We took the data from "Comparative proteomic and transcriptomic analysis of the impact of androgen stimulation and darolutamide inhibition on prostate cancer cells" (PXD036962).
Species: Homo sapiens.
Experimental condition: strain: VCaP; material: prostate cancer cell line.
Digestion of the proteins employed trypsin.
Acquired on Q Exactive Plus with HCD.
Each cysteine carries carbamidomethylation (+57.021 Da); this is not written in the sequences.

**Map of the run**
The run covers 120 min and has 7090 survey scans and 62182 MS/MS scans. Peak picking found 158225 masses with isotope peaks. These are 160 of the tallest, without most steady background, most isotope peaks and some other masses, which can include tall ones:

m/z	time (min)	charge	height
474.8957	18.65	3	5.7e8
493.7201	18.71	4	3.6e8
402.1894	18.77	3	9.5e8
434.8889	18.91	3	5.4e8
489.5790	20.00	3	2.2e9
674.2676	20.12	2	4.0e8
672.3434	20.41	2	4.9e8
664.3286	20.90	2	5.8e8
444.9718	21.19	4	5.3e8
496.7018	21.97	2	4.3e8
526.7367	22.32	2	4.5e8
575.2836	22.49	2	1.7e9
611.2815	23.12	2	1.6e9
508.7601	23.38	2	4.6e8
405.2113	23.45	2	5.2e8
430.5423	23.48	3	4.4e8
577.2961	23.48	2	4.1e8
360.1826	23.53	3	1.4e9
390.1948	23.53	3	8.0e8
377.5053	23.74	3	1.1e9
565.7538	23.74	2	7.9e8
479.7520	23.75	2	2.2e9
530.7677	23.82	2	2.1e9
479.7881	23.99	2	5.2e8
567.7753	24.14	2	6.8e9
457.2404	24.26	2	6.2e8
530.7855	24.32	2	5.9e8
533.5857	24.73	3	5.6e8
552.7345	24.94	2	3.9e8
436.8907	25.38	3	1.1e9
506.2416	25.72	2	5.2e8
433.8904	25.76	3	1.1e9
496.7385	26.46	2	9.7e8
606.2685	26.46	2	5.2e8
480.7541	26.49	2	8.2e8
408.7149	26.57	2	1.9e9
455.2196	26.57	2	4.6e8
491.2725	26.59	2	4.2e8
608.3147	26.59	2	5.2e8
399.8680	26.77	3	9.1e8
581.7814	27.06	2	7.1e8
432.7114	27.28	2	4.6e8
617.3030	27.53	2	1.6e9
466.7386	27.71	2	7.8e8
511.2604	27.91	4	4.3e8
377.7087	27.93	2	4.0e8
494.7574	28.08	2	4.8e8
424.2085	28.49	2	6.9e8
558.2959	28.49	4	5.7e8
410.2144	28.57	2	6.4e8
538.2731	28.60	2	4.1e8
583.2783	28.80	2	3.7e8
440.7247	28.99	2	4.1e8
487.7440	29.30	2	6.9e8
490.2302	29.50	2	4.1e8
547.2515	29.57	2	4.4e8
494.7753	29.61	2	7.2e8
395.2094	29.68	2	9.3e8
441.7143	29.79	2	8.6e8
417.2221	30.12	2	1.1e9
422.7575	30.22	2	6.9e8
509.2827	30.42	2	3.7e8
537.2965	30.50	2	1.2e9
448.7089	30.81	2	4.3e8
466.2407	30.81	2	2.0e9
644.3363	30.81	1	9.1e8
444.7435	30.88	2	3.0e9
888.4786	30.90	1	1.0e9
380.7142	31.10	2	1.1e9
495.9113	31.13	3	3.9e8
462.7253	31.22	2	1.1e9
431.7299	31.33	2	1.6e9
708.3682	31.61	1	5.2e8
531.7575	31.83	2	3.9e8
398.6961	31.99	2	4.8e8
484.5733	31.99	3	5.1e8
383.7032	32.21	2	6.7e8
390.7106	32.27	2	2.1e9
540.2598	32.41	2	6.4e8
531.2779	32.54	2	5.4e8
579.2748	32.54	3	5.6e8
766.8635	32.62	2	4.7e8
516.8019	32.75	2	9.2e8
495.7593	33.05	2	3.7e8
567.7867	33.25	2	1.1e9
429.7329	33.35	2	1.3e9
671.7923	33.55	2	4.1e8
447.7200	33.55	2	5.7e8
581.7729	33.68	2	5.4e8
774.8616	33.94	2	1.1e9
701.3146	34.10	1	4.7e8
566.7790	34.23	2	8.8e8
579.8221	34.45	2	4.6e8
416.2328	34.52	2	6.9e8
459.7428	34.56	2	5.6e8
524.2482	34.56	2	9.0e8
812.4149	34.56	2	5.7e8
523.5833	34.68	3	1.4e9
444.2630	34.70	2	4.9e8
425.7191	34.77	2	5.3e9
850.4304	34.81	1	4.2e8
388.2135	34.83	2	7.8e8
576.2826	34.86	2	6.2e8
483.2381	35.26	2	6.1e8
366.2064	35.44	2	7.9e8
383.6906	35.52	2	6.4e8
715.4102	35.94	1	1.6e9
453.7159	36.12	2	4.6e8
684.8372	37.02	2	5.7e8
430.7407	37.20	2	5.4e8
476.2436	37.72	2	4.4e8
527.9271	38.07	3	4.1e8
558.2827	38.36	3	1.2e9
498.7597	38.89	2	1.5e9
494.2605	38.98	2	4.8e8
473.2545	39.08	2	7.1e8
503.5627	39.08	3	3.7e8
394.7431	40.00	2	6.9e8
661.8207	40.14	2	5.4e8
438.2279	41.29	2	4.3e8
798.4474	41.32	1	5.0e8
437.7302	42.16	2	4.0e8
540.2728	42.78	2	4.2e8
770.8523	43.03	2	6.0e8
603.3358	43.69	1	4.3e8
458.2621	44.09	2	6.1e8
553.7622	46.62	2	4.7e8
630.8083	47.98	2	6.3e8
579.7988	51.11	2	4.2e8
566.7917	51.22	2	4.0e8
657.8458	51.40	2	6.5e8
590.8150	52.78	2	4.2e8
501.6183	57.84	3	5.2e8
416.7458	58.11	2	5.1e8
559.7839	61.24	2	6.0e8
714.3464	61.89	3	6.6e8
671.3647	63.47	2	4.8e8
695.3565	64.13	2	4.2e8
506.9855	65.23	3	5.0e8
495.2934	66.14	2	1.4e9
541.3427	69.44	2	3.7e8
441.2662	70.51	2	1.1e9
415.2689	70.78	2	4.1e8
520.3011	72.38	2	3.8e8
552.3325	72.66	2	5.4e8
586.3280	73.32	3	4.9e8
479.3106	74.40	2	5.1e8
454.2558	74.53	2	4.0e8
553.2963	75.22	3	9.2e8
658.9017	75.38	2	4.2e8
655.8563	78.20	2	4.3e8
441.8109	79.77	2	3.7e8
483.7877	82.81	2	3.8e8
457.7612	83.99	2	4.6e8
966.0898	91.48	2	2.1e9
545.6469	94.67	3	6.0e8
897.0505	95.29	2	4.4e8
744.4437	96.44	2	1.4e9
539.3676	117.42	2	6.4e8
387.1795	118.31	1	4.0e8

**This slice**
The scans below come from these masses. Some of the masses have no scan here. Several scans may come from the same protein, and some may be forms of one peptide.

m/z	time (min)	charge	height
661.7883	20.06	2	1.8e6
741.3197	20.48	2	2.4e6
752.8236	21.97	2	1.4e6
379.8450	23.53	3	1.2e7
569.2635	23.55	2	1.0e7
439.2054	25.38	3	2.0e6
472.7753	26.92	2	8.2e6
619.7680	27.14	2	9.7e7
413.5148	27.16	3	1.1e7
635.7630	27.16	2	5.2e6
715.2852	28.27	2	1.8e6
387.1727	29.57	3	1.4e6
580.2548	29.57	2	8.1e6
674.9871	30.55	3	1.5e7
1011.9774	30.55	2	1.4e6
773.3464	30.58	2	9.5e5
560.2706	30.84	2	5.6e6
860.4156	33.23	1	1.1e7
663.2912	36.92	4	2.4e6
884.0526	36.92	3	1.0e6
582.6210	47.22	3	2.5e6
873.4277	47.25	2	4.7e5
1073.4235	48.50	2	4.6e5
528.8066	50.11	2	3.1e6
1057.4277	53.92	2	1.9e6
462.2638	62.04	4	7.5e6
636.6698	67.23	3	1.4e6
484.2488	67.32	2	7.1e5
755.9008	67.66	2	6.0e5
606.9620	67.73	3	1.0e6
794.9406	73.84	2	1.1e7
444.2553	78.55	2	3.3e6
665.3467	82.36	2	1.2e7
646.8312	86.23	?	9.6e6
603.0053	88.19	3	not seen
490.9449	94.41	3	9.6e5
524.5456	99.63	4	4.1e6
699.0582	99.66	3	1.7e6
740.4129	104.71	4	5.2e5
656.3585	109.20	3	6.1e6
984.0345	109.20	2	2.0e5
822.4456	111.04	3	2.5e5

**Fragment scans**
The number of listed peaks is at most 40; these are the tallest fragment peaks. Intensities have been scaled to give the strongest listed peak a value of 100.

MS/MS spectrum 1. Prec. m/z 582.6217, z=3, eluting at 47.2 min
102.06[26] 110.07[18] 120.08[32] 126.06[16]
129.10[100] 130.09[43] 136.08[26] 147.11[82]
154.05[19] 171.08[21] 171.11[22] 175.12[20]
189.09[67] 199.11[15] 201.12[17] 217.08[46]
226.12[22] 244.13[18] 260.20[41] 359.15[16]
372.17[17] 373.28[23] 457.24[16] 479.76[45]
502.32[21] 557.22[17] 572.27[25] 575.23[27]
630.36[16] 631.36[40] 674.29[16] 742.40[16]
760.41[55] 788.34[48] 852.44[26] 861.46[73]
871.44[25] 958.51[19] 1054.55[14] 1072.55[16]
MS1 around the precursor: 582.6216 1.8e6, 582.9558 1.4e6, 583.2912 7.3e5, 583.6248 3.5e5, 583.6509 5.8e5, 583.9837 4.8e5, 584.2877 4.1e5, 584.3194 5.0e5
Peak identities:
imm E: 102.06
y1-H2O: 129.10
y1-NH3: 130.09
y1: 147.11
int. PT-CO: 171.11
a2: 189.09
int. PT: 199.11
b2: 217.08
int. DK: 244.13
y2: 260.20
int. DKD: 359.15
int. EEL: 372.17
y3: 373.28
y8++: 479.76
y4: 502.32
b5-H2O: 557.22
b5: 575.23
y5: 631.36
b6: 674.29
y6-H2O: 742.40
y6: 760.41
b8: 788.34
y7: 861.46
y8: 958.51
y10-H2O: 1054.55
y10: 1072.55
Assignment: SEDKDVGGPTEEELLK [very high]
Protein: BTB/POZ domain-containing protein KCTD3 (KCTD3, Q9Y597)

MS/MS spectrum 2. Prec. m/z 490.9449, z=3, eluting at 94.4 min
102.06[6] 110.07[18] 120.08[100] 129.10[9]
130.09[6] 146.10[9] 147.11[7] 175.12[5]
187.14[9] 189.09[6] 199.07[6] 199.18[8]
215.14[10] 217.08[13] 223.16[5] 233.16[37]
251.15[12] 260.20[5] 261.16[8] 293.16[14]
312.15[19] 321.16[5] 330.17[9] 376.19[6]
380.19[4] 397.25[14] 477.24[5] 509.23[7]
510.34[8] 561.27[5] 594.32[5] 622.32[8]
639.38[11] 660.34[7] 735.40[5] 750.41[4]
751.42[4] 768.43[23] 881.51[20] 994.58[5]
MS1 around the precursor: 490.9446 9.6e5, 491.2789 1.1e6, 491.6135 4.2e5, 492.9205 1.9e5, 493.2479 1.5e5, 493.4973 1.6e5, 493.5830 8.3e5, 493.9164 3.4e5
Peak identities:
imm E: 102.06
imm H: 110.07
imm F: 120.08
y1-H2O: 129.10
y1-NH3: 130.09
y1: 147.11
int. TL-CO: 187.14
int. DT-CO: 189.09
int. DT-H2O: 199.07
int. TL: 215.14
int. DT: 217.08
int. LH-CO: 223.16
a2: 233.16
int. LH: 251.15
y2: 260.20
b2: 261.16
int. LDT-H2O: 312.15
int. LDT: 330.17
b3: 376.19
int. ELH: 380.19
y3: 397.25
b4: 477.24
int. EELH: 509.23
y4: 510.34
y5: 639.38
y6-H2O: 750.41
y6: 768.43
y7: 881.51
Assignment: FLDTLLEELHLK [very high]
Protein: Putative RNA polymerase II subunit B1 CTD phosphatase RPAP2 (RPAP2, Q8IXW5)

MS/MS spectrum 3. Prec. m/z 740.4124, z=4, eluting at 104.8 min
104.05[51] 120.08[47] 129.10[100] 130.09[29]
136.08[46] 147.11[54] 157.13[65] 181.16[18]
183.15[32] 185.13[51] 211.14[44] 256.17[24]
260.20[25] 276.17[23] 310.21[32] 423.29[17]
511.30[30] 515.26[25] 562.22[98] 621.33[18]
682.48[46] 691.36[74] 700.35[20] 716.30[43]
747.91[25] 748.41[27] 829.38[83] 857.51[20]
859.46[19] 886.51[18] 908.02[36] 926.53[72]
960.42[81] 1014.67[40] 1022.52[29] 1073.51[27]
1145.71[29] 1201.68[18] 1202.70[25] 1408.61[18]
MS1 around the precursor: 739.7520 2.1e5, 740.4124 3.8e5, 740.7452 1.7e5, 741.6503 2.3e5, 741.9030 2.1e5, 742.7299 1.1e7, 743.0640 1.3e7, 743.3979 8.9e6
Peak identities:
y1-H2O: 129.10
y1-NH3: 130.09
imm Y: 136.08
y1: 147.11
int. PLV: 310.21
b9++: 515.26
b11++: 621.33
b13-H2O++: 691.36
b14-H2O++: 747.91
b14-NH3++: 748.41
y7: 859.46
y23+++: 886.51
y16++: 908.02
y8: 1022.52
Assignment: DALENHLHVIVGTLIPLVYEQVEVQK at M+2 [high]
Protein: Serine-protein kinase ATM (ATM, Q13315)

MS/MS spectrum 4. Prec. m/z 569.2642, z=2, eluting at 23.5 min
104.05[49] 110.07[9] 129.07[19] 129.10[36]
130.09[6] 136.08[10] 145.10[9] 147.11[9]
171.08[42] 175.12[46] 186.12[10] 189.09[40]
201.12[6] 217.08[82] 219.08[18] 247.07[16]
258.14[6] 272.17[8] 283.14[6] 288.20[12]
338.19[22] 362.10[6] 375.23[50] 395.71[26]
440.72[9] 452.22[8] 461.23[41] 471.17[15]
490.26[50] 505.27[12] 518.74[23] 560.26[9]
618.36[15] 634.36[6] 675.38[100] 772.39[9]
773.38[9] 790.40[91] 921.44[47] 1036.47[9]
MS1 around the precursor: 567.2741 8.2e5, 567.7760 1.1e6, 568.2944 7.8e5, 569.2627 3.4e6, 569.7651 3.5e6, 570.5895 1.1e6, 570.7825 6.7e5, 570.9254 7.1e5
Peak identities:
imm M: 104.05
y1: 175.12
int. GK: 186.12
a2: 189.09
int. SI: 201.12
b2: 217.08
int. DM-CO: 219.08
int. DM: 247.07
y2: 288.20
y6++: 338.19
int. DMD: 362.10
y3: 375.23
y7++: 395.71
y8-H2O++: 452.22
y8++: 461.23
y4: 490.26
y9++: 518.74
y5: 618.36
y6: 675.38
y7-H2O: 772.39
y7-NH3: 773.38
y7: 790.40
y8: 921.44
y9: 1036.47
Assignment: TDMDGKDSIR [very high]
Protein: Carbonyl reductase [NADPH] 3 (CBR3, O75828)

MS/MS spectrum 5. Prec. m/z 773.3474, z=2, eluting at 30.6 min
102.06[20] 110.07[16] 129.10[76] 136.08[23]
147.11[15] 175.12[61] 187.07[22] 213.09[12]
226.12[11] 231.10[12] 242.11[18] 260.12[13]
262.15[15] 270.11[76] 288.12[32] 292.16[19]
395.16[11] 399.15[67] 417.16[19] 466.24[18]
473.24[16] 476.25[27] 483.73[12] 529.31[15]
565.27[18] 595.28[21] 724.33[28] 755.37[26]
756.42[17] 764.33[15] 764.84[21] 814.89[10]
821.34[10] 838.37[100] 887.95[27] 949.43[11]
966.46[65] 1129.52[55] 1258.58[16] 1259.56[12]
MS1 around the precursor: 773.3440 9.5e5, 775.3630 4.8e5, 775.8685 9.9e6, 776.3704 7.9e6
Peak identities:
imm E: 102.06
imm Y: 136.08
y1: 175.12
b2: 187.07
int. TE-H2O: 213.09
int. TE: 231.10
a3: 260.12
b3-H2O: 270.11
b3: 288.12
int. YK: 292.16
b4-H2O: 399.15
b4: 417.16
y3: 466.24
y7++: 483.73
y8++: 565.27
y4: 595.28
y5: 724.33
prec-H2O++: 764.33
prec-NH3++: 764.84
y6-NH3: 821.34
y6: 838.37
y7-NH3: 949.43
y7: 966.46
y8: 1129.52
y9: 1258.58
Assignment: [+27.9949]-SATEYKNEEYQR [high]
Protein: YTH domain-containing protein 1 (YTHDC1, Q96MU7)

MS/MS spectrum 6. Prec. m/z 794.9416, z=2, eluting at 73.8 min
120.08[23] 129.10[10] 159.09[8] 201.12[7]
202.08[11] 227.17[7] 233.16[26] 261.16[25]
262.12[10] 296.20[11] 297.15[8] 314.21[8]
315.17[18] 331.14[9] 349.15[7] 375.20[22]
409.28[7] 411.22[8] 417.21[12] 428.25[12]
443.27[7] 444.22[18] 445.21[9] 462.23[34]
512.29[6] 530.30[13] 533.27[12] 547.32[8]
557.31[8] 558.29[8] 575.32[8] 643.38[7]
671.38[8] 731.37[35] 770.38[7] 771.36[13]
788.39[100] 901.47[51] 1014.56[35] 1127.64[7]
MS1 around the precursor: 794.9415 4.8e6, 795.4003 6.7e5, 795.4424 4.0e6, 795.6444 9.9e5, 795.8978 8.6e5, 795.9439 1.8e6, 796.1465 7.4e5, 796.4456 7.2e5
Peak identities:
imm F: 120.08
y1-H2O: 129.10
int. SL: 201.12
int. NS: 202.08
int. LL: 227.17
a2: 233.16
b2: 261.16
int. FN: 262.12
int. SLL-H2O: 296.20
int. NSL-H2O: 297.15
int. SLL: 314.21
int. NSL: 315.17
int. FNS-H2O: 331.14
int. FNS: 349.15
b3: 375.20
int. NSLL: 428.25
b4-H2O: 444.22
b4-NH3: 445.21
b4: 462.23
y5: 533.27
a5: 547.32
b5-H2O: 557.31
b5-NH3: 558.29
b5: 575.32
b6-NH3: 671.38
y7: 731.37
y8-H2O: 770.38
y8-NH3: 771.36
y8: 788.39
y9: 901.47
y10: 1014.56
b11: 1127.64
Assignment: LFNSLLLGPTASNNK [very high]
Protein: Lysine-specific demethylase 3B (KDM3B, Q7LBC6)

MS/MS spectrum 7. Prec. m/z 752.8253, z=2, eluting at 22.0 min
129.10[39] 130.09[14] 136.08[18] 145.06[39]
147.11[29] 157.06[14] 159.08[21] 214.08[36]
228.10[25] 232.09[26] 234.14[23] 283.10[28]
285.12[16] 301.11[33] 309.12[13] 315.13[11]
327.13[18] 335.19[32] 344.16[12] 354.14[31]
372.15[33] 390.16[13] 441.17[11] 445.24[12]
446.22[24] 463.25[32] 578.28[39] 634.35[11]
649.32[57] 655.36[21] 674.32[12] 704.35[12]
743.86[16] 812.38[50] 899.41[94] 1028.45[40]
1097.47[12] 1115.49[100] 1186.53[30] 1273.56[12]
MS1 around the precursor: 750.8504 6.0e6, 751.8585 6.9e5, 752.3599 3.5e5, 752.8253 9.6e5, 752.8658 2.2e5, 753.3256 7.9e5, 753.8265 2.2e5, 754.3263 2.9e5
Peak identities:
y1-H2O: 129.10
y1-NH3: 130.09
imm Y: 136.08
b2: 145.06
y1: 147.11
int. SA: 159.08
b3-H2O: 214.08
b3: 232.09
y2: 234.14
b4-H2O: 301.11
int. ADQ: 315.13
y3: 335.19
b5-H2O: 372.15
b5: 390.16
y4-H2O: 445.24
y4-NH3: 446.22
y4: 463.25
y5: 578.28
y6: 649.32
y7: 812.38
y8: 899.41
y9: 1028.45
y10-H2O: 1097.47
y10: 1115.49
y11: 1186.53
y12: 1273.56
Assignment: SGSSASESYADQTSK [very high]
Protein: a variant or close relative of YTH domain-containing protein 1 (YTHDC1, Q96MU7)

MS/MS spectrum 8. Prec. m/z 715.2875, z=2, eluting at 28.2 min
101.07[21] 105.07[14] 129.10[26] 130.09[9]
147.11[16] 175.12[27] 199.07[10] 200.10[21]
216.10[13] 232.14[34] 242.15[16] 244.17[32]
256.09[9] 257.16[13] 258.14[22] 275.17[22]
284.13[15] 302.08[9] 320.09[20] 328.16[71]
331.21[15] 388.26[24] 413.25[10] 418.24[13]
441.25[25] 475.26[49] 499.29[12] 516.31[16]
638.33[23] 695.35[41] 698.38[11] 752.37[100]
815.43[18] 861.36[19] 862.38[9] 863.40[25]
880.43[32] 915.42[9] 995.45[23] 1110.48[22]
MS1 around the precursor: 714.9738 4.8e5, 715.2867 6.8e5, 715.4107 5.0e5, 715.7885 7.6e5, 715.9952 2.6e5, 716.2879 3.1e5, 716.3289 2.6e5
Peak identities:
imm Q: 101.07
y1: 175.12
y2: 232.14
b3-CH4SO: 256.09
b3-H2O: 302.08
b3: 320.09
y3: 331.21
y4: 418.24
y5: 475.26
y6: 638.33
y7: 695.35
y8: 752.37
y9-NH3: 863.40
y9: 880.43
y10: 995.45
y11: 1110.48
Assignment: DGM[+15.9949]DN[+0.9840]QGGYGSVGR [very high]
Protein: Heterogeneous nuclear ribonucleoprotein H3 (HNRNPH3, P31942)

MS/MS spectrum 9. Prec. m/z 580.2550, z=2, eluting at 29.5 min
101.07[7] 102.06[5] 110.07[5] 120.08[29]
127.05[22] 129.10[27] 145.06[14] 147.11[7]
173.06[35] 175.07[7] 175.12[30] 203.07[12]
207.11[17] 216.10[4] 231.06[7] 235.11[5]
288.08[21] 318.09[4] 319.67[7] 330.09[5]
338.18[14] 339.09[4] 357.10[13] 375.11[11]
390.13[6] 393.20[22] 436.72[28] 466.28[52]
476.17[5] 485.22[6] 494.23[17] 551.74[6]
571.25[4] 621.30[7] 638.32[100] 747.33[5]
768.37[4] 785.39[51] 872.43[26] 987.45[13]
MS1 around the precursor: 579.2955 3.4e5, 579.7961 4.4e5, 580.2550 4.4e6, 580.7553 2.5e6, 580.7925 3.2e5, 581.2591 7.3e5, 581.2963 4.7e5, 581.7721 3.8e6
Peak identities:
imm F: 120.08
a2: 145.06
b2: 173.06
int. DS-CO: 175.07
y1: 175.12
int. DS: 203.07
int. SF-CO: 207.11
int. DD: 231.06
int. SF: 235.11
b3: 288.08
int. DDS: 318.09
y5++: 319.67
y2: 338.18
b4-H2O: 357.10
b4: 375.11
y6++: 393.20
y7++: 436.72
y3: 466.28
y8-H2O++: 485.22
y8++: 494.23
y9++: 551.74
prec-H2O++: 571.25
y5-NH3: 621.30
y5: 638.32
y6-NH3: 768.37
y6: 785.39
y7: 872.43
y8: 987.45
Assignment: GDDSFGDKYR [very high]
Protein: Eukaryotic translation initiation factor 4B (EIF4B, P23588)

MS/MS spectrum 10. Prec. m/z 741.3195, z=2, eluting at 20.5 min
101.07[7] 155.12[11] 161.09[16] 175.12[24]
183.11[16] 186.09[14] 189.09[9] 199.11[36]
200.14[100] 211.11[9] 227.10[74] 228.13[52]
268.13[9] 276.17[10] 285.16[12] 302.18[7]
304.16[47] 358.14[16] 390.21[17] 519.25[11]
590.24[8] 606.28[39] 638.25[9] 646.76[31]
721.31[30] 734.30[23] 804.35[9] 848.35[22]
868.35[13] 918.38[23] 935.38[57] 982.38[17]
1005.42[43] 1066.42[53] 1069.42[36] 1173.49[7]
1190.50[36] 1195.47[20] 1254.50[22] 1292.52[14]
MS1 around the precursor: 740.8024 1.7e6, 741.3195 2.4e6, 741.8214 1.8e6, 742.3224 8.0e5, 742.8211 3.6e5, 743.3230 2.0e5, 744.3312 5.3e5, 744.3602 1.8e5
Peak identities:
imm Q: 101.07
y1: 175.12
int. GQ: 186.09
a2: 200.14
b2-NH3: 211.11
b2: 228.13
b3-NH3: 268.13
y2: 276.17
b3: 285.16
y3: 390.21
y4: 519.25
y10-H2O++: 590.24
y5: 606.28
y6: 721.31
y7-CH4SO: 804.35
y7: 868.35
y8: 982.38
y9-CH4SO: 1005.42
y9: 1069.42
y11-CH4SO: 1190.50
y11: 1254.50
Assignment: NLGQSNM[+15.9949]DSENTR [very high]
Protein: Serine-protein kinase ATM (ATM, Q13315)
Probably mixed in: TSPEMSNSNNDER/2 at m/z 740.80, with b2 189.09, y2 304.16, y6 734.30, y7 848.35, y8 935.38, y9 1066.42, y10 1195.47, y11 1292.52

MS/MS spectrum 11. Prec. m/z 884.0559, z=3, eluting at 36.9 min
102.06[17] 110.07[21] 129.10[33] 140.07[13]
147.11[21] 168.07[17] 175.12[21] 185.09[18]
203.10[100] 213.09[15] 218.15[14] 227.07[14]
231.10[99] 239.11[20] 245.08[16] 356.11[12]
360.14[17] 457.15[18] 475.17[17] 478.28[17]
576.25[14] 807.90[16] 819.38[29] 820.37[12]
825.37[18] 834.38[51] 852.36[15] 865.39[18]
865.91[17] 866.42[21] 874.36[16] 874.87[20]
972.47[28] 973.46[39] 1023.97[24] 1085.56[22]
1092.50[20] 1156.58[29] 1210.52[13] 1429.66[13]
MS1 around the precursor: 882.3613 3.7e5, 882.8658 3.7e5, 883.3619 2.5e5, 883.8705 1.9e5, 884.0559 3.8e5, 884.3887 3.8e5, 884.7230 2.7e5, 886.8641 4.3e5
Peak identities:
imm E: 102.06
imm H: 110.07
y1-H2O: 129.10
y1: 147.11
a2: 203.10
b2-H2O: 213.09
y2: 218.15
int. ED-H2O: 227.07
b2: 231.10
int. ED: 245.08
b3: 360.14
b4-H2O: 457.15
b4: 475.17
y15++: 807.90
y9: 972.47
y18++: 973.46
y19++: 1023.97
y10: 1085.56
y11: 1156.58
y22++: 1210.52
Assignment: TEEDETSEDANCLALSGHDKTEAK [high]
Protein: Poly(A) polymerase alpha (PAPOLA, P51003)

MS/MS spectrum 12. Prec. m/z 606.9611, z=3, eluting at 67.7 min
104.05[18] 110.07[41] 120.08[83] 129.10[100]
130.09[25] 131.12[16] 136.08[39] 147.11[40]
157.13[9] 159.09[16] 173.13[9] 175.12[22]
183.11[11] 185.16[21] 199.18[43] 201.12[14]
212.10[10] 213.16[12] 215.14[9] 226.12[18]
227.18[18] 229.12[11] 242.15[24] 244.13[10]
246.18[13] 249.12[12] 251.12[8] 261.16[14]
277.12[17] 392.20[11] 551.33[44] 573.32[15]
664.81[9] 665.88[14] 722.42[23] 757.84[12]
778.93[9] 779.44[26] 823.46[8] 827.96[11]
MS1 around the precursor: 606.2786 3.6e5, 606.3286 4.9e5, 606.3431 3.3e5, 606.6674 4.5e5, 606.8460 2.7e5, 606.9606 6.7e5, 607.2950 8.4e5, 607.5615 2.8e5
Peak identities:
imm M: 104.05
imm H: 110.07
imm F: 120.08
y1-H2O: 129.10
y1-NH3: 130.09
y1: 147.11
imm W: 159.09
b2-H2O: 226.12
int. AGL: 242.15
b2: 244.13
y2: 261.16
y3: 392.20
b12++: 664.81
Assignment: KDAGLWHGMFANVMNK [high]
Protein: Disco-interacting protein 2 homolog B (DIP2B, Q9P265)

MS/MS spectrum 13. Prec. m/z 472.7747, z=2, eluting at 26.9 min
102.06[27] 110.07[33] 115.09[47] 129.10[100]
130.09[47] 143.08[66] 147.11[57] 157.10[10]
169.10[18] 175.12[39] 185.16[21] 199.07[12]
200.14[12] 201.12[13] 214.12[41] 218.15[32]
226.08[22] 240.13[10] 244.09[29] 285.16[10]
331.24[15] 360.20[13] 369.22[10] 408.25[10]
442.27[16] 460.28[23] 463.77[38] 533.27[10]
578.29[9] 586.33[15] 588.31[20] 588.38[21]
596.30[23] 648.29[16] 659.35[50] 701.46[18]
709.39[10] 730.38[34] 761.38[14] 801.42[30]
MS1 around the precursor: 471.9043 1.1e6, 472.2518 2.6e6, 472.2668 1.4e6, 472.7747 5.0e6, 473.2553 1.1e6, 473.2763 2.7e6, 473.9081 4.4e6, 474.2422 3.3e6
Peak identities:
a1: 102.06
y1-H2O: 129.10
y1-NH3: 130.09
y1: 147.11
y2-H2O: 200.14
y2-NH3: 201.12
y2: 218.15
b2-H2O: 226.08
b2: 244.09
y3: 331.24
y7++: 408.25
y4-H2O: 442.27
y4: 460.28
prec-H2O++: 463.77
y5: 588.38
b5-H2O: 596.30
y6: 701.46
b6-H2O: 709.39
Assignment: ENLKEIAK [very high]
Protein: Methylmalonate-semialdehyde/malonate-semialdehyde dehydrogenase [acylating], mitochondrial (ALDH6A1, Q02252)

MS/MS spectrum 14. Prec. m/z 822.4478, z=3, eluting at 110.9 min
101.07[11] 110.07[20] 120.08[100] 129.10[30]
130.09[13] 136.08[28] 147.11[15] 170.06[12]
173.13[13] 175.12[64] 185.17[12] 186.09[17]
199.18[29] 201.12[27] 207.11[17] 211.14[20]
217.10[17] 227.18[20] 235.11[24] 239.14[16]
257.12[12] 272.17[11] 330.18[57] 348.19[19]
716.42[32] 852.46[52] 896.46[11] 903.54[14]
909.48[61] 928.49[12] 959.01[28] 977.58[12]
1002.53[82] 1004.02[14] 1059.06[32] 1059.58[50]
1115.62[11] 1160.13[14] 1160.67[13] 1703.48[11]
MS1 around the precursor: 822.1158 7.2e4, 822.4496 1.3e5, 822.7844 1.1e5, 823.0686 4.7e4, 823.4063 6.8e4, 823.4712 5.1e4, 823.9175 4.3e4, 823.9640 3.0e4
Peak identities:
imm F: 120.08
int. SL-CO: 173.13
y1: 175.12
int. LL-CO: 199.18
int. SL: 201.12
a2: 207.11
b2-H2O: 217.10
int. LL: 227.18
b2: 235.11
b3-H2O: 330.18
b3: 348.19
y6: 716.42
y14++: 852.46
y15++: 909.48
y8: 928.49
y16++: 959.01
y17++: 1002.53
y18++: 1059.06
y19++: 1115.62
Assignment: FSLLSVNPVEFFRPDISLLDR at M+1 [high]
Protein: Protein angel homolog 2 (ANGEL2, Q5VTE6)

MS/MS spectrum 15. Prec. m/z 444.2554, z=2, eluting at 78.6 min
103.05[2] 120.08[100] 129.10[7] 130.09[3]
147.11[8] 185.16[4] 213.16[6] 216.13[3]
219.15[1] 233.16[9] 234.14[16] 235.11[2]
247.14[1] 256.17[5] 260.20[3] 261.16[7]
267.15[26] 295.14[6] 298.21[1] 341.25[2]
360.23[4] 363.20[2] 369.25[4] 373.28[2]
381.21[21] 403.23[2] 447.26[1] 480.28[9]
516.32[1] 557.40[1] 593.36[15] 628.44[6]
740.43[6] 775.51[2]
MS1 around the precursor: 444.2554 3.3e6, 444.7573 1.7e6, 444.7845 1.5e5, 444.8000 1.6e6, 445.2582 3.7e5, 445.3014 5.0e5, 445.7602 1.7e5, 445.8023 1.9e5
Peak identities:
imm F: 120.08
y1-H2O: 129.10
y1-NH3: 130.09
y1: 147.11
int. LV-CO: 185.16
int. LV: 213.16
y2-H2O: 216.13
int. VF-CO: 219.15
y2: 234.14
int. FS: 235.11
int. VF: 247.14
a2: 267.15
b2: 295.14
int. FLV: 360.23
y3-H2O: 363.20
y3: 381.21
int. LVFS: 447.26
y4: 480.28
y5: 593.36
y6: 740.43
Assignment: FFLVFSK [very high]
Protein: Poly(A) polymerase alpha (PAPOLA, P51003) (or a close relative)
Probably mixed in: LFAALLIK/2 at m/z 444.80, with y2 260.20, b2 261.16, y3 373.28, b4 403.23, b5 516.32, y5 557.40, y6 628.44, y7 775.51

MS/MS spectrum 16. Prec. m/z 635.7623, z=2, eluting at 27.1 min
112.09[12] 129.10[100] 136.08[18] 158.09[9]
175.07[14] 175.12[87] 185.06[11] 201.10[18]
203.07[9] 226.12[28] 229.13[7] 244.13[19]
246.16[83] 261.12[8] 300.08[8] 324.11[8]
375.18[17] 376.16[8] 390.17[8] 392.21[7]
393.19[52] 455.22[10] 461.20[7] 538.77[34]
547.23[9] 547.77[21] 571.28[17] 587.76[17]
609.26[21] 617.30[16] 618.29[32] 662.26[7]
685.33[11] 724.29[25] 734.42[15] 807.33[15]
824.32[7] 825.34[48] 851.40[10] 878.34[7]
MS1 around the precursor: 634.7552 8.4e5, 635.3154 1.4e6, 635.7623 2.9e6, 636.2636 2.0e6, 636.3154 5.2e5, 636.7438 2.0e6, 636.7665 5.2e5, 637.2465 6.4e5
Peak identities:
imm R-NH3: 112.09
y1-NH3: 158.09
a2: 175.07
y1: 175.12
b2-H2O: 185.06
b2: 203.07
b3-H2O: 300.08
y2-H2O: 375.18
y2-NH3: 376.16
y2: 393.19
b5: 547.23
y4: 609.26
b6: 662.26
y5: 724.29
y6-H2O: 807.33
y6: 825.34
b8: 878.34
Assignment: DSDKTDTDW[+31.9898]R [high]
Protein: Eukaryotic translation initiation factor 4B (EIF4B, P23588)

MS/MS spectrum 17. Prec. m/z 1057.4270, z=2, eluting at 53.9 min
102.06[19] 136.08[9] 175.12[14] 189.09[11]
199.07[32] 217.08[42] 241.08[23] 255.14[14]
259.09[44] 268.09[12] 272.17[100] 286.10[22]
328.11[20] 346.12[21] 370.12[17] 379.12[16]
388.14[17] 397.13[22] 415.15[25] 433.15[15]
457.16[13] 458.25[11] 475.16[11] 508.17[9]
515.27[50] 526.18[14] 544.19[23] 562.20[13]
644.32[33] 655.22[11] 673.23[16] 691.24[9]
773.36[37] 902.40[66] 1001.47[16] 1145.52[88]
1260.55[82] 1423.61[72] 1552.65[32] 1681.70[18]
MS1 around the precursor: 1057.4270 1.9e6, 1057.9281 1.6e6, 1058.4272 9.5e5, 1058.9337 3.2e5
Peak identities:
a1: 102.06
imm Y: 136.08
y1: 175.12
a2: 189.09
b2-H2O: 199.07
b2: 217.08
int. EE-H2O: 241.08
y2-NH3: 255.14
int. EE: 259.09
y2: 272.17
b3-H2O: 286.10
int. SEE-H2O: 328.11
int. SEE: 346.12
int. EEE-H2O: 370.12
int. EEE: 388.14
b4-H2O: 415.15
b4: 433.15
y3: 458.25
int. SEEE: 475.16
y4: 515.27
b5-H2O: 544.19
b5: 562.20
y5: 644.32
b6-H2O: 673.23
b6: 691.24
y6: 773.36
y7: 902.40
y8: 1001.47
y10: 1145.52
y11: 1260.55
y12: 1423.61
y13: 1552.65
y14: 1681.70
Assignment: ESSEEEYDSGVEEEGWPR [very high]
Protein: ATP-dependent clpX-like chaperone, mitochondrial (CLPX, O76031)

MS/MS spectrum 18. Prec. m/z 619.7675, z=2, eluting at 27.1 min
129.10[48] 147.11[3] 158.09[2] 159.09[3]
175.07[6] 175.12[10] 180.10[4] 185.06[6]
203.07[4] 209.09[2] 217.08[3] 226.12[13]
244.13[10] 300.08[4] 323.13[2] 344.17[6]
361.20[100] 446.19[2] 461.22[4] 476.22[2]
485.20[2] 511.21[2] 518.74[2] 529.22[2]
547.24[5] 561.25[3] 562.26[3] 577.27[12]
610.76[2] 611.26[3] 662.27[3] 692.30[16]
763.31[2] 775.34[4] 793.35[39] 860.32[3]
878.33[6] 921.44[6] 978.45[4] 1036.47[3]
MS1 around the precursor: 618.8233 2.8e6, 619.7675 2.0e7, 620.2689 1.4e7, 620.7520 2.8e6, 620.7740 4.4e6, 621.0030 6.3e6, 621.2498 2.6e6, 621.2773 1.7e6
Relative to scan 16, this peptide measures about 31.99 Da lighter. Shared peaks include that scan's b2, b5, b6, b8 and y1. Moved by the same mass: scan 16's y2 to 361.20, y4 to 577.27, y5 to 692.30, y6 to 793.35.
Peak identities:
y1-NH3: 158.09
imm W: 159.09
a2: 175.07
y1: 175.12
b2-H2O: 185.06
b2: 203.07
int. TD: 217.08
int. DK: 244.13
b3-H2O: 300.08
y2-NH3: 344.17
y2: 361.20
b4: 446.19
y7++: 461.22
y3: 476.22
y8++: 518.74
b5-H2O: 529.22
b5: 547.24
y9++: 562.26
y4: 577.27
prec-H2O++: 610.76
b6: 662.27
y5: 692.30
b7: 763.31
y6-H2O: 775.34
y6: 793.35
b8-H2O: 860.32
b8: 878.33
y7: 921.44
y8: 1036.47
Assignment: DSDKTDTDWR [very high]
Protein: Eukaryotic translation initiation factor 4B (EIF4B, P23588)

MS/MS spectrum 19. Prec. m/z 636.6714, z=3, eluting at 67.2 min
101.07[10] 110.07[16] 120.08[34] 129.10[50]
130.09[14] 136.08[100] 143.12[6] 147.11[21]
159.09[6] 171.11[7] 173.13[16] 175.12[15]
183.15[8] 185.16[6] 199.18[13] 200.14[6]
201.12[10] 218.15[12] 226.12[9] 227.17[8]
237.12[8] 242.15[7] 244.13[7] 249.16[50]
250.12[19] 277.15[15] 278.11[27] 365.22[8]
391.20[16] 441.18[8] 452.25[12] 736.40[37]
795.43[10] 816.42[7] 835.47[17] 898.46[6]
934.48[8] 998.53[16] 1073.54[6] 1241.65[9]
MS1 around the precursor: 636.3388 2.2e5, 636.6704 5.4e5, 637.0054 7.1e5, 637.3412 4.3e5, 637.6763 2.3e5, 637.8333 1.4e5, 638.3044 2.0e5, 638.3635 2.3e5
Peak identities:
imm Q: 101.07
imm F: 120.08
y1-H2O: 129.10
y1-NH3: 130.09
imm Y: 136.08
y1: 147.11
y2-H2O: 200.14
y2-NH3: 201.12
y2: 218.15
int. DK: 244.13
a2: 249.16
int. YN-CO: 250.12
b2: 277.15
int. YN: 278.11
y3: 365.22
b3: 391.20
int. YNY: 441.18
y4: 452.25
y7: 736.40
y14++: 816.42
y8: 835.47
y9: 998.53
b8: 1073.54
y11: 1241.65
Assignment: IYNYLDKYVVGQSFAK [very high]
Protein: ATP-dependent clpX-like chaperone, mitochondrial (CLPX, O76031)

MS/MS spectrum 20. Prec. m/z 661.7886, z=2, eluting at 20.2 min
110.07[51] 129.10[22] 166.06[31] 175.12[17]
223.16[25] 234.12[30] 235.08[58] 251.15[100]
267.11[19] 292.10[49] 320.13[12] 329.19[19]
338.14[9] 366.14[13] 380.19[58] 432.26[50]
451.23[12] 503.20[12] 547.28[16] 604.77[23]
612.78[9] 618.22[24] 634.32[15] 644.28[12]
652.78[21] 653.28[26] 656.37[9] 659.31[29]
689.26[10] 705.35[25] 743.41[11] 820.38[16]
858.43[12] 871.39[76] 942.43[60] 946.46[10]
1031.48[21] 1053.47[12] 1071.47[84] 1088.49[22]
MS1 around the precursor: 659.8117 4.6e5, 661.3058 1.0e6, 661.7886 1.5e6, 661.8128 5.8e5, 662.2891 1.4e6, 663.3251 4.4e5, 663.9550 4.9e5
Peak identities:
imm H: 110.07
y1: 175.12
b2: 235.08
b3: 292.10
int. N[-17.0265]GPN: 366.14
y4: 432.26
b5: 503.20
y5: 547.28
b6: 618.22
y6: 634.32
prec-H2O++: 652.78
prec-NH3++: 653.28
b7: 689.26
y7: 705.35
y8: 820.38
y10: 1031.48
y11-NH3: 1071.47
y11: 1088.49
Assignment: HN[-17.0265]GPNDASDGTVR [moderate]
Protein: Heterogeneous nuclear ribonucleoprotein H3 (HNRNPH3, P31942), if the peptide is right

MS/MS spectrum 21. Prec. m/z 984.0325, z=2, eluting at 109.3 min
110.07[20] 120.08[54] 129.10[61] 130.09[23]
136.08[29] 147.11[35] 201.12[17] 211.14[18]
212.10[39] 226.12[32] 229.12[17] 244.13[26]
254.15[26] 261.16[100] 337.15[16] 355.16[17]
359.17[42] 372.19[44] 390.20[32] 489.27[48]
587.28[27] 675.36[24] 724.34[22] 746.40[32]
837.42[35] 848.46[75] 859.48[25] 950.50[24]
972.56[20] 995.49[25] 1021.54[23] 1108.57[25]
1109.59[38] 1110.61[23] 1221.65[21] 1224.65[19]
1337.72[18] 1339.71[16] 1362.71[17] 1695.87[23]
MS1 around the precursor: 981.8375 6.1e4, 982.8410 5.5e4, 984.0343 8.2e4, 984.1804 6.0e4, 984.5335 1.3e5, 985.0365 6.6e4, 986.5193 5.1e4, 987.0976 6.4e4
Peak identities:
imm H: 110.07
imm F: 120.08
y1-H2O: 129.10
y1-NH3: 130.09
y1: 147.11
int. SL: 201.12
int. LP: 211.14
int. PN: 212.10
int. LD: 229.12
y2-NH3: 244.13
b3-H2O: 254.15
y2: 261.16
int. PNF: 359.17
y3-H2O: 372.19
y3: 390.20
y4: 489.27
int. PNFLD: 587.28
y6: 675.36
int. PNFLDH: 724.34
y7: 746.40
y15++: 848.46
y8: 859.48
y9: 972.56
b9: 995.49
b10: 1108.57
b11: 1221.65
y11: 1224.65
y12: 1337.72
b13-NH3: 1362.71
y15: 1695.87
Assignment: ASLPNFLDHIIASVVENK [very high]
Protein: Lysine-specific demethylase 3B (KDM3B, Q7LBC6)

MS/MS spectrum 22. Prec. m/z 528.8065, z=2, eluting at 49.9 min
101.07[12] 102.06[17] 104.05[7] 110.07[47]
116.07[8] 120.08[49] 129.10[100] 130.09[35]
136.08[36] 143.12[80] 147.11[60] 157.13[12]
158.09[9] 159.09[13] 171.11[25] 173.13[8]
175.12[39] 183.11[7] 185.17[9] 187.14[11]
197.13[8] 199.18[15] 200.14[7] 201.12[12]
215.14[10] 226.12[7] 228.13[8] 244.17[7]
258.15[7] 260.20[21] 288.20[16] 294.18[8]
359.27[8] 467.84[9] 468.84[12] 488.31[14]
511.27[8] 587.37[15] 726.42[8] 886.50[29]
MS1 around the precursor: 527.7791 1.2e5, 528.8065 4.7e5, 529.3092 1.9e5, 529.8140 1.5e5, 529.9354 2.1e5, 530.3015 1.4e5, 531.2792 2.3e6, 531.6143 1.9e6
Peak identities:
imm Q: 101.07
imm E: 102.06
y1-H2O: 129.10
y1-NH3: 130.09
a2: 143.12
y1: 147.11
b2: 171.11
a3: 200.14
b3: 228.13
y2: 260.20
y3: 359.27
y4: 488.31
y5: 587.37
y8: 886.50
Assignment: GLGNQVEVLK [very high]
Protein: Disco-interacting protein 2 homolog B (DIP2B, Q9P265)

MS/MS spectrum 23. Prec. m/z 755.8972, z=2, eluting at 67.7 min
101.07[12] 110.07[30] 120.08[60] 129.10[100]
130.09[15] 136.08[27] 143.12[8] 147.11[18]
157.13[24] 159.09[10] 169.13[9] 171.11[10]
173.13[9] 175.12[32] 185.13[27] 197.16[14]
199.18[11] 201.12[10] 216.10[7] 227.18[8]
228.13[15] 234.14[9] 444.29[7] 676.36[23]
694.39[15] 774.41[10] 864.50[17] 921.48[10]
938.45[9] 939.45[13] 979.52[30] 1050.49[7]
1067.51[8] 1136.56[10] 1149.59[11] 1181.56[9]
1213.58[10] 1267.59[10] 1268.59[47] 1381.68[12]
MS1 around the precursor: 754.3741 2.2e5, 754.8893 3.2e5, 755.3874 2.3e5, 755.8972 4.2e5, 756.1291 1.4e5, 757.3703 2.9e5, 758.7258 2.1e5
Peak identities:
imm Y: 136.08
a2: 157.13
y1: 175.12
b2: 185.13
y4: 444.29
y6: 694.39
y8: 864.50
y9: 979.52
b10: 1067.51
y11-CH4SO: 1149.59
y11: 1213.58
Assignment: AILSM[+15.9949]N[+0.9840]GLSYGVIR [very high]
Protein: Disco-interacting protein 2 homolog B (DIP2B, Q9P265)

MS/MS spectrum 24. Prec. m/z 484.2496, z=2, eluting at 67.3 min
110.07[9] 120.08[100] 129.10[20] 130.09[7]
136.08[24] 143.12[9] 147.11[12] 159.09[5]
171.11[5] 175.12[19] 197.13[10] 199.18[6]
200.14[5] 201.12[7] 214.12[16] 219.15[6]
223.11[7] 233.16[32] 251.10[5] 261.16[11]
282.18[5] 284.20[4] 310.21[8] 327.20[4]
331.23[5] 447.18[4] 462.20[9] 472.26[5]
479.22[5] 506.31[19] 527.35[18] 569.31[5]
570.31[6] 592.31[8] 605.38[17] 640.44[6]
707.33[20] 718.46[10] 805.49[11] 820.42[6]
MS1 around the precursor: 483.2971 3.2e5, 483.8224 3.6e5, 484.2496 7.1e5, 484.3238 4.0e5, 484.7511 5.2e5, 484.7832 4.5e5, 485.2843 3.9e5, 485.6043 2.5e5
Peak identities:
imm F: 120.08
y1-H2O: 129.10
y1-NH3: 130.09
y1: 147.11
imm W: 159.09
a2: 233.16
b2: 261.16
int. DLW[+31.9898]: 447.18
y3-NH3: 462.20
y3: 479.22
y4: 592.31
b5: 707.33
y6: 820.42
Assignment: FLDLW[+31.9898]NK [high]
Protein: DCN1-like protein 1 (DCUN1D1, Q96GG9)

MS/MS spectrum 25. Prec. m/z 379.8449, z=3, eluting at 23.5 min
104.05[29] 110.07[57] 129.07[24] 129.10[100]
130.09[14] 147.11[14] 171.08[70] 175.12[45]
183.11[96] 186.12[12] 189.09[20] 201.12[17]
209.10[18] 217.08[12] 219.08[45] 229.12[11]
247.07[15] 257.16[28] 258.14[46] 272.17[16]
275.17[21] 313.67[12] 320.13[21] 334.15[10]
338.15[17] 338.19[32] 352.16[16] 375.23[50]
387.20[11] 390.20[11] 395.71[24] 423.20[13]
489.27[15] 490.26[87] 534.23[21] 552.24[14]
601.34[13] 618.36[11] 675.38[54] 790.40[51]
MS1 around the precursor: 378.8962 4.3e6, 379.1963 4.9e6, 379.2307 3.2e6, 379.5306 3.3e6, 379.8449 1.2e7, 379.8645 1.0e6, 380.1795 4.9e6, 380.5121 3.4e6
The same neutral mass as scan 4, in a different charge state and at about the same time. Recurring here: that scan's y1, y3, y4, y5, y6, y6++, y7 and y7++.
Peak identities:
imm M: 104.05
y1: 175.12
a2: 189.09
b2: 217.08
y6++: 338.19
y3: 375.23
y7-NH3++: 387.20
y7++: 395.71
y4: 490.26
y5: 618.36
y6: 675.38
y7: 790.40
Assignment: TDMDGKDSIR [very high]
Protein: Carbonyl reductase [NADPH] 3 (CBR3, O75828)

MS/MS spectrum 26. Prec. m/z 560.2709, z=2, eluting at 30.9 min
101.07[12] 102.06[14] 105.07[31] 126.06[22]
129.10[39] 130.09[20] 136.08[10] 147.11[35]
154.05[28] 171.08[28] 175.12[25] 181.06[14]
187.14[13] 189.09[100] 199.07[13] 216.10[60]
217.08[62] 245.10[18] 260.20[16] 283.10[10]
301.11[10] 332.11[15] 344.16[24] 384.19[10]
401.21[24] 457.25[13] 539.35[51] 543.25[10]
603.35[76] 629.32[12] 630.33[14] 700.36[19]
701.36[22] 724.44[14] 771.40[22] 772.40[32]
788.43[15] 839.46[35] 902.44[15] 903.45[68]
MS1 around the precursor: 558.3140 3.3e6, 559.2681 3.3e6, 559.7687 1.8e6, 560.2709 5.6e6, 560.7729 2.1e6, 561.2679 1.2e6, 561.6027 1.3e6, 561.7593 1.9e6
Peak identities:
imm Q: 101.07
imm E: 102.06
y1-H2O: 129.10
y1-NH3: 130.09
y1: 147.11
a2: 189.09
b2-H2O: 199.07
b2: 217.08
int. PM[+15.9949]: 245.10
y2: 260.20
int. DGQ: 301.11
b3: 332.11
int. PM[+15.9949]V: 344.16
int. PM[+15.9949]VL: 457.25
y5-CH4SO: 539.35
y5: 603.35
y7-CH4SO: 724.44
y7-NH3: 771.40
y7: 788.43
y8-CH4SO: 839.46
Assignment: SEDGQPM[+15.9949]VLK [very high]
Protein: Lysine-specific demethylase 3B (KDM3B, Q7LBC6)

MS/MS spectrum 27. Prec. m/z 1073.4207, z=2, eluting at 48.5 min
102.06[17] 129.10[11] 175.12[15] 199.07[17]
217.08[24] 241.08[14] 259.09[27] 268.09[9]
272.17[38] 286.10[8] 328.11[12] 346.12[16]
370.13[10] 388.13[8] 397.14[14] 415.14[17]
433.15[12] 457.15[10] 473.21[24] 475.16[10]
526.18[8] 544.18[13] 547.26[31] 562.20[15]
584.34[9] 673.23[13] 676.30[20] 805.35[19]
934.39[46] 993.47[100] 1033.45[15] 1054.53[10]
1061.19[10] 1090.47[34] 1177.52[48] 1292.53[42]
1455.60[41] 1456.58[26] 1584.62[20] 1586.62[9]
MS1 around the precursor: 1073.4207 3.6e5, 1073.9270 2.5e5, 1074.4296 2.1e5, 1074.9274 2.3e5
Compared with scan 17, this peptide measures about 31.99 Da heavier. Recurring here: scan 17's b2, b4, b5, y1 and y2. Shifted by that mass: scan 17's y4 to 547.26, y5 to 676.30, y6 to 805.35, y7 to 934.39, y8 to 1033.45.
Peak identities:
a1: 102.06
y1: 175.12
b2-H2O: 199.07
b2: 217.08
int. EE-H2O: 241.08
int. EE: 259.09
y2: 272.17
b3-H2O: 286.10
int. SEE-H2O: 328.11
int. SEE: 346.12
int. EEE-H2O: 370.13
int. EEE: 388.13
b4-H2O: 415.14
b4: 433.15
y3-NH3: 473.21
int. SEEE: 475.16
b5-H2O: 544.18
y4: 547.26
b5: 562.20
b6-H2O: 673.23
y5: 676.30
y6: 805.35
y7: 934.39
y8: 1033.45
y9: 1090.47
y10: 1177.52
y11: 1292.53
y12: 1455.60
y13: 1584.62
Assignment: ESSEEEYDSGVEEEGW[+31.9898]PR [high]
Protein: ATP-dependent clpX-like chaperone, mitochondrial (CLPX, O76031)

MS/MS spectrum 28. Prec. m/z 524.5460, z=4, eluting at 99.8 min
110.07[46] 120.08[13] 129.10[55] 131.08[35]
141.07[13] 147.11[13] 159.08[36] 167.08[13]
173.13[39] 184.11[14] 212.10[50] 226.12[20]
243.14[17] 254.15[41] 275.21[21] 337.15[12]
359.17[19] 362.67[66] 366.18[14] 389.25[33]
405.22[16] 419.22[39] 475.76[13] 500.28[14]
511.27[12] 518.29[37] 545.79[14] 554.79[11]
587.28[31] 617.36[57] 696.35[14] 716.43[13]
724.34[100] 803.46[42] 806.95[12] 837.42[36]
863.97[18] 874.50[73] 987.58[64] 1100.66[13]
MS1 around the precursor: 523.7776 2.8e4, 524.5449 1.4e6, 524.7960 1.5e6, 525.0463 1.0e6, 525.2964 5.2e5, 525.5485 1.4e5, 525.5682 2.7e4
Relative to scan 21, the neutral mass is about 128.10 Da heavier. Shared peaks include scan 21's y1. Moved by the same mass: scan 21's y2 to 389.25 (y3 here), y3 to 518.29 (y4 here), y4 to 617.36 (y5 here), y6 to 803.46 (y7 here), y7 to 874.50 (y8 here).
Peak identities:
imm H: 110.07
imm F: 120.08
y1-H2O: 129.10
a2: 131.08
b2-H2O: 141.07
y1: 147.11
b2: 159.08
int. PN-CO: 184.11
int. PN: 212.10
int. NK: 243.14
b3-H2O: 254.15
y2: 275.21
int. PNF: 359.17
int. LDH: 366.18
y3: 389.25
y4-H2O: 500.28
y4: 518.29
b10-H2O++: 545.79
b10++: 554.79
int. PNFLD: 587.28
y5: 617.36
y6: 716.43
int. PNFLDH: 724.34
y7: 803.46
y14++: 806.95
y15++: 863.97
y8: 874.50
y9: 987.58
Assignment: ASLPNFLDHIIASVVENKK [very high]
Protein: Lysine-specific demethylase 3B (KDM3B, Q7LBC6)

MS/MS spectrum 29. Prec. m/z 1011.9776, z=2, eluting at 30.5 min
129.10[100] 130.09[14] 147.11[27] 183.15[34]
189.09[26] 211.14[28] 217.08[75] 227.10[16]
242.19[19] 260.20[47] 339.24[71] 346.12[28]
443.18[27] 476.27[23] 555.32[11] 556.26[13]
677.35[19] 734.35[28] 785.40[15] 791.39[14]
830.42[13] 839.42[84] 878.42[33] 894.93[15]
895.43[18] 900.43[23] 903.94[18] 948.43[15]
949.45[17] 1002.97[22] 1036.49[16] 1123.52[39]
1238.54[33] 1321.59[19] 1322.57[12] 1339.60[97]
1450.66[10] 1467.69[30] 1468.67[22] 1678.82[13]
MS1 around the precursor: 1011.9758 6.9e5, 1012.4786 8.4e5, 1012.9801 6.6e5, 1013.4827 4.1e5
Peak identities:
y1-H2O: 129.10
y1-NH3: 130.09
y1: 147.11
int. PL-CO: 183.15
a2: 189.09
int. PL: 211.14
b2: 217.08
int. EP: 227.10
y2-H2O: 242.19
y2: 260.20
int. PLK: 339.24
b3: 346.12
b4: 443.18
y4: 476.27
int. PLKTD: 555.32
b5: 556.26
y6: 677.35
y14++: 734.35
b7: 785.40
y7: 791.39
y16-H2O++: 830.42
y16++: 839.42
y8: 878.42
y17-H2O++: 894.93
y17-NH3++: 895.43
b8: 900.43
y17++: 903.94
y9: 949.45
prec-H2O++: 1002.97
y10: 1036.49
y11: 1123.52
y12: 1238.54
y13-H2O: 1321.59
y13-NH3: 1322.57
y13: 1339.60
y14-NH3: 1450.66
y14: 1467.69
Assignment: SEEPLKTDSSASNSNSELK [very high]
Protein: Lysine-specific demethylase 3B (KDM3B, Q7LBC6)

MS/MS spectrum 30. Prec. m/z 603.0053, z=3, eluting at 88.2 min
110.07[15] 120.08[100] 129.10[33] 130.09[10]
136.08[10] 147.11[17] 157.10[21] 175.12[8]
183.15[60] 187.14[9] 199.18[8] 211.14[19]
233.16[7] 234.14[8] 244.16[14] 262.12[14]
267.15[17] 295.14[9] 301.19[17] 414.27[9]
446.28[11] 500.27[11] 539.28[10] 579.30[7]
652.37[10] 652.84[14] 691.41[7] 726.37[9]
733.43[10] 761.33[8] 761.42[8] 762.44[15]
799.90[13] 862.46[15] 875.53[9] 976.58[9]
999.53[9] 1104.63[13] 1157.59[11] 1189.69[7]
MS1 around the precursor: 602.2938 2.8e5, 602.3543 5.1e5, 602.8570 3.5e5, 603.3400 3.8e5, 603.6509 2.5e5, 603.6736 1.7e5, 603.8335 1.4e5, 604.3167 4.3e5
Peak identities:
imm F: 120.08
y1-H2O: 129.10
y1-NH3: 130.09
y1: 147.11
b2: 262.12
y5: 539.28
y6: 652.37
y11: 1189.69
Assignment: FNVEKPLDVLLTSGFK [high]
Protein: Zinc finger protein 836 (ZNF836, Q6ZNA1)

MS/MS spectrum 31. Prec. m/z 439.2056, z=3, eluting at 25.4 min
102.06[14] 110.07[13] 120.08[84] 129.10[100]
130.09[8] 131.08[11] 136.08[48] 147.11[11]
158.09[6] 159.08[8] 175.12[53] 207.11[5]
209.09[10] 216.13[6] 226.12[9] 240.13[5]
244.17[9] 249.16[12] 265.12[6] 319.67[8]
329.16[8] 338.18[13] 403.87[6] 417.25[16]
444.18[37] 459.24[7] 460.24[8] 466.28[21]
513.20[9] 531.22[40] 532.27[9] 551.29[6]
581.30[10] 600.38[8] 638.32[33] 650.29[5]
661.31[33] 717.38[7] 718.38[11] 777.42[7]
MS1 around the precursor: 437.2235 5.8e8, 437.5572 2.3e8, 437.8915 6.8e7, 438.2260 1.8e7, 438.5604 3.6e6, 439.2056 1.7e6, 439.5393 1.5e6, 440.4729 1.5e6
Against scan 9, the neutral mass is about 156.10 Da heavier. The peaks in common include that scan's y1, y2, y3, y5 and y5++. Shifted by that mass: that scan's b2 to 329.16 (b3 here), b3 to 444.18 (b4 here), b4 to 531.22 (b5 here).
Peak identities:
imm F: 120.08
imm Y: 136.08
y1-NH3: 158.09
y1: 175.12
y5++: 319.67
b3: 329.16
y2: 338.18
b4: 444.18
y3: 466.28
b5-H2O: 513.20
b5: 531.22
y4: 581.30
y5: 638.32
Assignment: RGDDSFGDKYR [very high]
Protein: Eukaryotic translation initiation factor 4B (EIF4B, P23588)

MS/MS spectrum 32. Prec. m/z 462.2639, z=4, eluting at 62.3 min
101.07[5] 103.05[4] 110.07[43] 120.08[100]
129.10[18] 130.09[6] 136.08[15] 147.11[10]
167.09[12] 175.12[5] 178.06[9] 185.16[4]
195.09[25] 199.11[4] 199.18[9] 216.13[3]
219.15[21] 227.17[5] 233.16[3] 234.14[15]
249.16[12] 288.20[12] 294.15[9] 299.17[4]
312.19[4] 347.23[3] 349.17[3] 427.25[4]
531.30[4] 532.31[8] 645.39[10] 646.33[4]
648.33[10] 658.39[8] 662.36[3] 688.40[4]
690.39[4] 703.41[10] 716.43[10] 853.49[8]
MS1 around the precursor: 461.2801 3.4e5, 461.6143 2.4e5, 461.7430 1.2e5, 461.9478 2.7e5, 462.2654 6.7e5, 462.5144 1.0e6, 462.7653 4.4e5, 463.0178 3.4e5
Peak identities:
imm Q: 101.07
imm H: 110.07
imm F: 120.08
y1-H2O: 129.10
y1-NH3: 130.09
y1: 147.11
int. GH-CO: 167.09
int. GH: 195.09
int. PT: 199.11
int. LL-CO: 199.18
y2-H2O: 216.13
a2: 219.15
int. LL: 227.17
y2: 234.14
int. VGH: 294.15
int. LGQ: 299.17
int. PTL: 312.19
y3: 347.23
y8++: 427.25
y5: 532.31
y6: 645.39
int. PTLLQH: 690.39
y13++: 703.41
y7: 716.43
y8: 853.49
Assignment: FVGHPTLLQHALGQISK [very high]
Protein: GATOR1 complex protein NPRL3 (NPRL3, Q12980)

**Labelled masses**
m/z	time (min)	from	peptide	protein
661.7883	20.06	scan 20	HN[-17.0265]GPNDASDGTVR (uncertain)	HNRNPH3, if the peptide is right
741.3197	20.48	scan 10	NLGQSNM[+15.9949]DSENTR	ATM
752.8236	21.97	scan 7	SGSSASESYADQTSK	a variant or close relative of YTHDC1
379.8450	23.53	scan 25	TDMDGKDSIR	CBR3
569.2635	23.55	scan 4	TDMDGKDSIR	CBR3
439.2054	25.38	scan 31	RGDDSFGDKYR	EIF4B
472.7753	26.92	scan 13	ENLKEIAK	ALDH6A1
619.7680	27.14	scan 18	DSDKTDTDWR	EIF4B
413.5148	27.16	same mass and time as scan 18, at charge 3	DSDKTDTDWR	EIF4B
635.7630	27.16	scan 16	DSDKTDTDW[+31.9898]R	EIF4B
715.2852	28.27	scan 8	DGM[+15.9949]DN[+0.9840]QGGYGSVGR	HNRNPH3
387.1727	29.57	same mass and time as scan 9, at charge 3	GDDSFGDKYR	EIF4B
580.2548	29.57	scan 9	GDDSFGDKYR	EIF4B
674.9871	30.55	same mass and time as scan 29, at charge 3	SEEPLKTDSSASNSNSELK	KDM3B
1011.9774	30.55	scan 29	SEEPLKTDSSASNSNSELK	KDM3B
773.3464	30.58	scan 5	[+27.9949]-SATEYKNEEYQR	YTHDC1
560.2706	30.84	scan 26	SEDGQPM[+15.9949]VLK	KDM3B
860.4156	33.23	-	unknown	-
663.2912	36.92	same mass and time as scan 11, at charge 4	TEEDETSEDANCLALSGHDKTEAK	PAPOLA
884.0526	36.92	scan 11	TEEDETSEDANCLALSGHDKTEAK	PAPOLA
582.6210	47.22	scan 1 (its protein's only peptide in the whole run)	SEDKDVGGPTEEELLK	KCTD3 (rests on one peptide)
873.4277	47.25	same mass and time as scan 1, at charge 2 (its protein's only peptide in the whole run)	SEDKDVGGPTEEELLK	KCTD3 (rests on one peptide)
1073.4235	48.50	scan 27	ESSEEEYDSGVEEEGW[+31.9898]PR	CLPX
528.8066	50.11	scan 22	GLGNQVEVLK	DIP2B
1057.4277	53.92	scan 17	ESSEEEYDSGVEEEGWPR	CLPX
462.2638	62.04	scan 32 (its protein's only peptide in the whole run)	FVGHPTLLQHALGQISK	NPRL3 (rests on one peptide)
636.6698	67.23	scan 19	IYNYLDKYVVGQSFAK	CLPX
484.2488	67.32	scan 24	FLDLW[+31.9898]NK	DCUN1D1
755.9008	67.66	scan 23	AILSM[+15.9949]N[+0.9840]GLSYGVIR	DIP2B
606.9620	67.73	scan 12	KDAGLWHGMFANVMNK	DIP2B
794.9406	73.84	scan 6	LFNSLLLGPTASNNK	KDM3B
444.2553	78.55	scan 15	FFLVFSK	PAPOLA (or a close relative)
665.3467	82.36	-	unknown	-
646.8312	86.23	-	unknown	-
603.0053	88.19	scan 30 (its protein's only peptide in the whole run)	FNVEKPLDVLLTSGFK	ZNF836 (rests on one peptide)
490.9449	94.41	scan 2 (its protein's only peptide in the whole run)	FLDTLLEELHLK	RPAP2 (rests on one peptide)
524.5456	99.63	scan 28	ASLPNFLDHIIASVVENKK	KDM3B
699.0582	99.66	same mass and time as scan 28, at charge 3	ASLPNFLDHIIASVVENKK	KDM3B
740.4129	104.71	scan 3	DALENHLHVIVGTLIPLVYEQVEVQK at M+2	ATM
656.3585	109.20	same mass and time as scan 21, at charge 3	ASLPNFLDHIIASVVENK	KDM3B
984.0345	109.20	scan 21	ASLPNFLDHIIASVVENK	KDM3B
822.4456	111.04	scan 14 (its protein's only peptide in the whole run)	FSLLSVNPVEFFRPDISLLDR at M+1	ANGEL2 (rests on one peptide)

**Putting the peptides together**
- Scans 3 and 10: 2 peptides of Serine-protein kinase ATM (ATM, Q13315). These scans cover residues 1000-1012 and 1511-1536 of its 3056 residues.
- Scans 5 and 7: 2 peptides of YTH domain-containing protein 1 (YTHDC1, Q96MU7) or of its close relatives.
- Scans 6, 21, 26, 28 and 29: 5 peptides of Lysine-specific demethylase 3B (KDM3B, Q7LBC6). These scans cover residues 1188-1206, 1273-1287, 1330-1348 and 1475-1484 of its 1761 residues.
- Scans 9, 16, 18 and 31: 3 peptides of Eukaryotic translation initiation factor 4B (EIF4B, P23588). These scans cover residues 191-200 and 215-225 of its 611 residues.
- Scans 11 and 15: 2 peptides of Poly(A) polymerase alpha (PAPOLA, P51003). These scans cover residues 272-278 and 666-689 of its 745 residues. 1 of the peptides could also come from a close relative.
- Scans 12, 22 and 23: 3 peptides of Disco-interacting protein 2 homolog B (DIP2B, Q9P265). These scans cover residues 563-578, 695-708 and 1261-1270 of its 1576 residues.
- Scans 17, 19 and 27: 2 peptides of ATP-dependent clpX-like chaperone, mitochondrial (CLPX, O76031). These scans cover residues 172-187 and 609-626 of its 633 residues.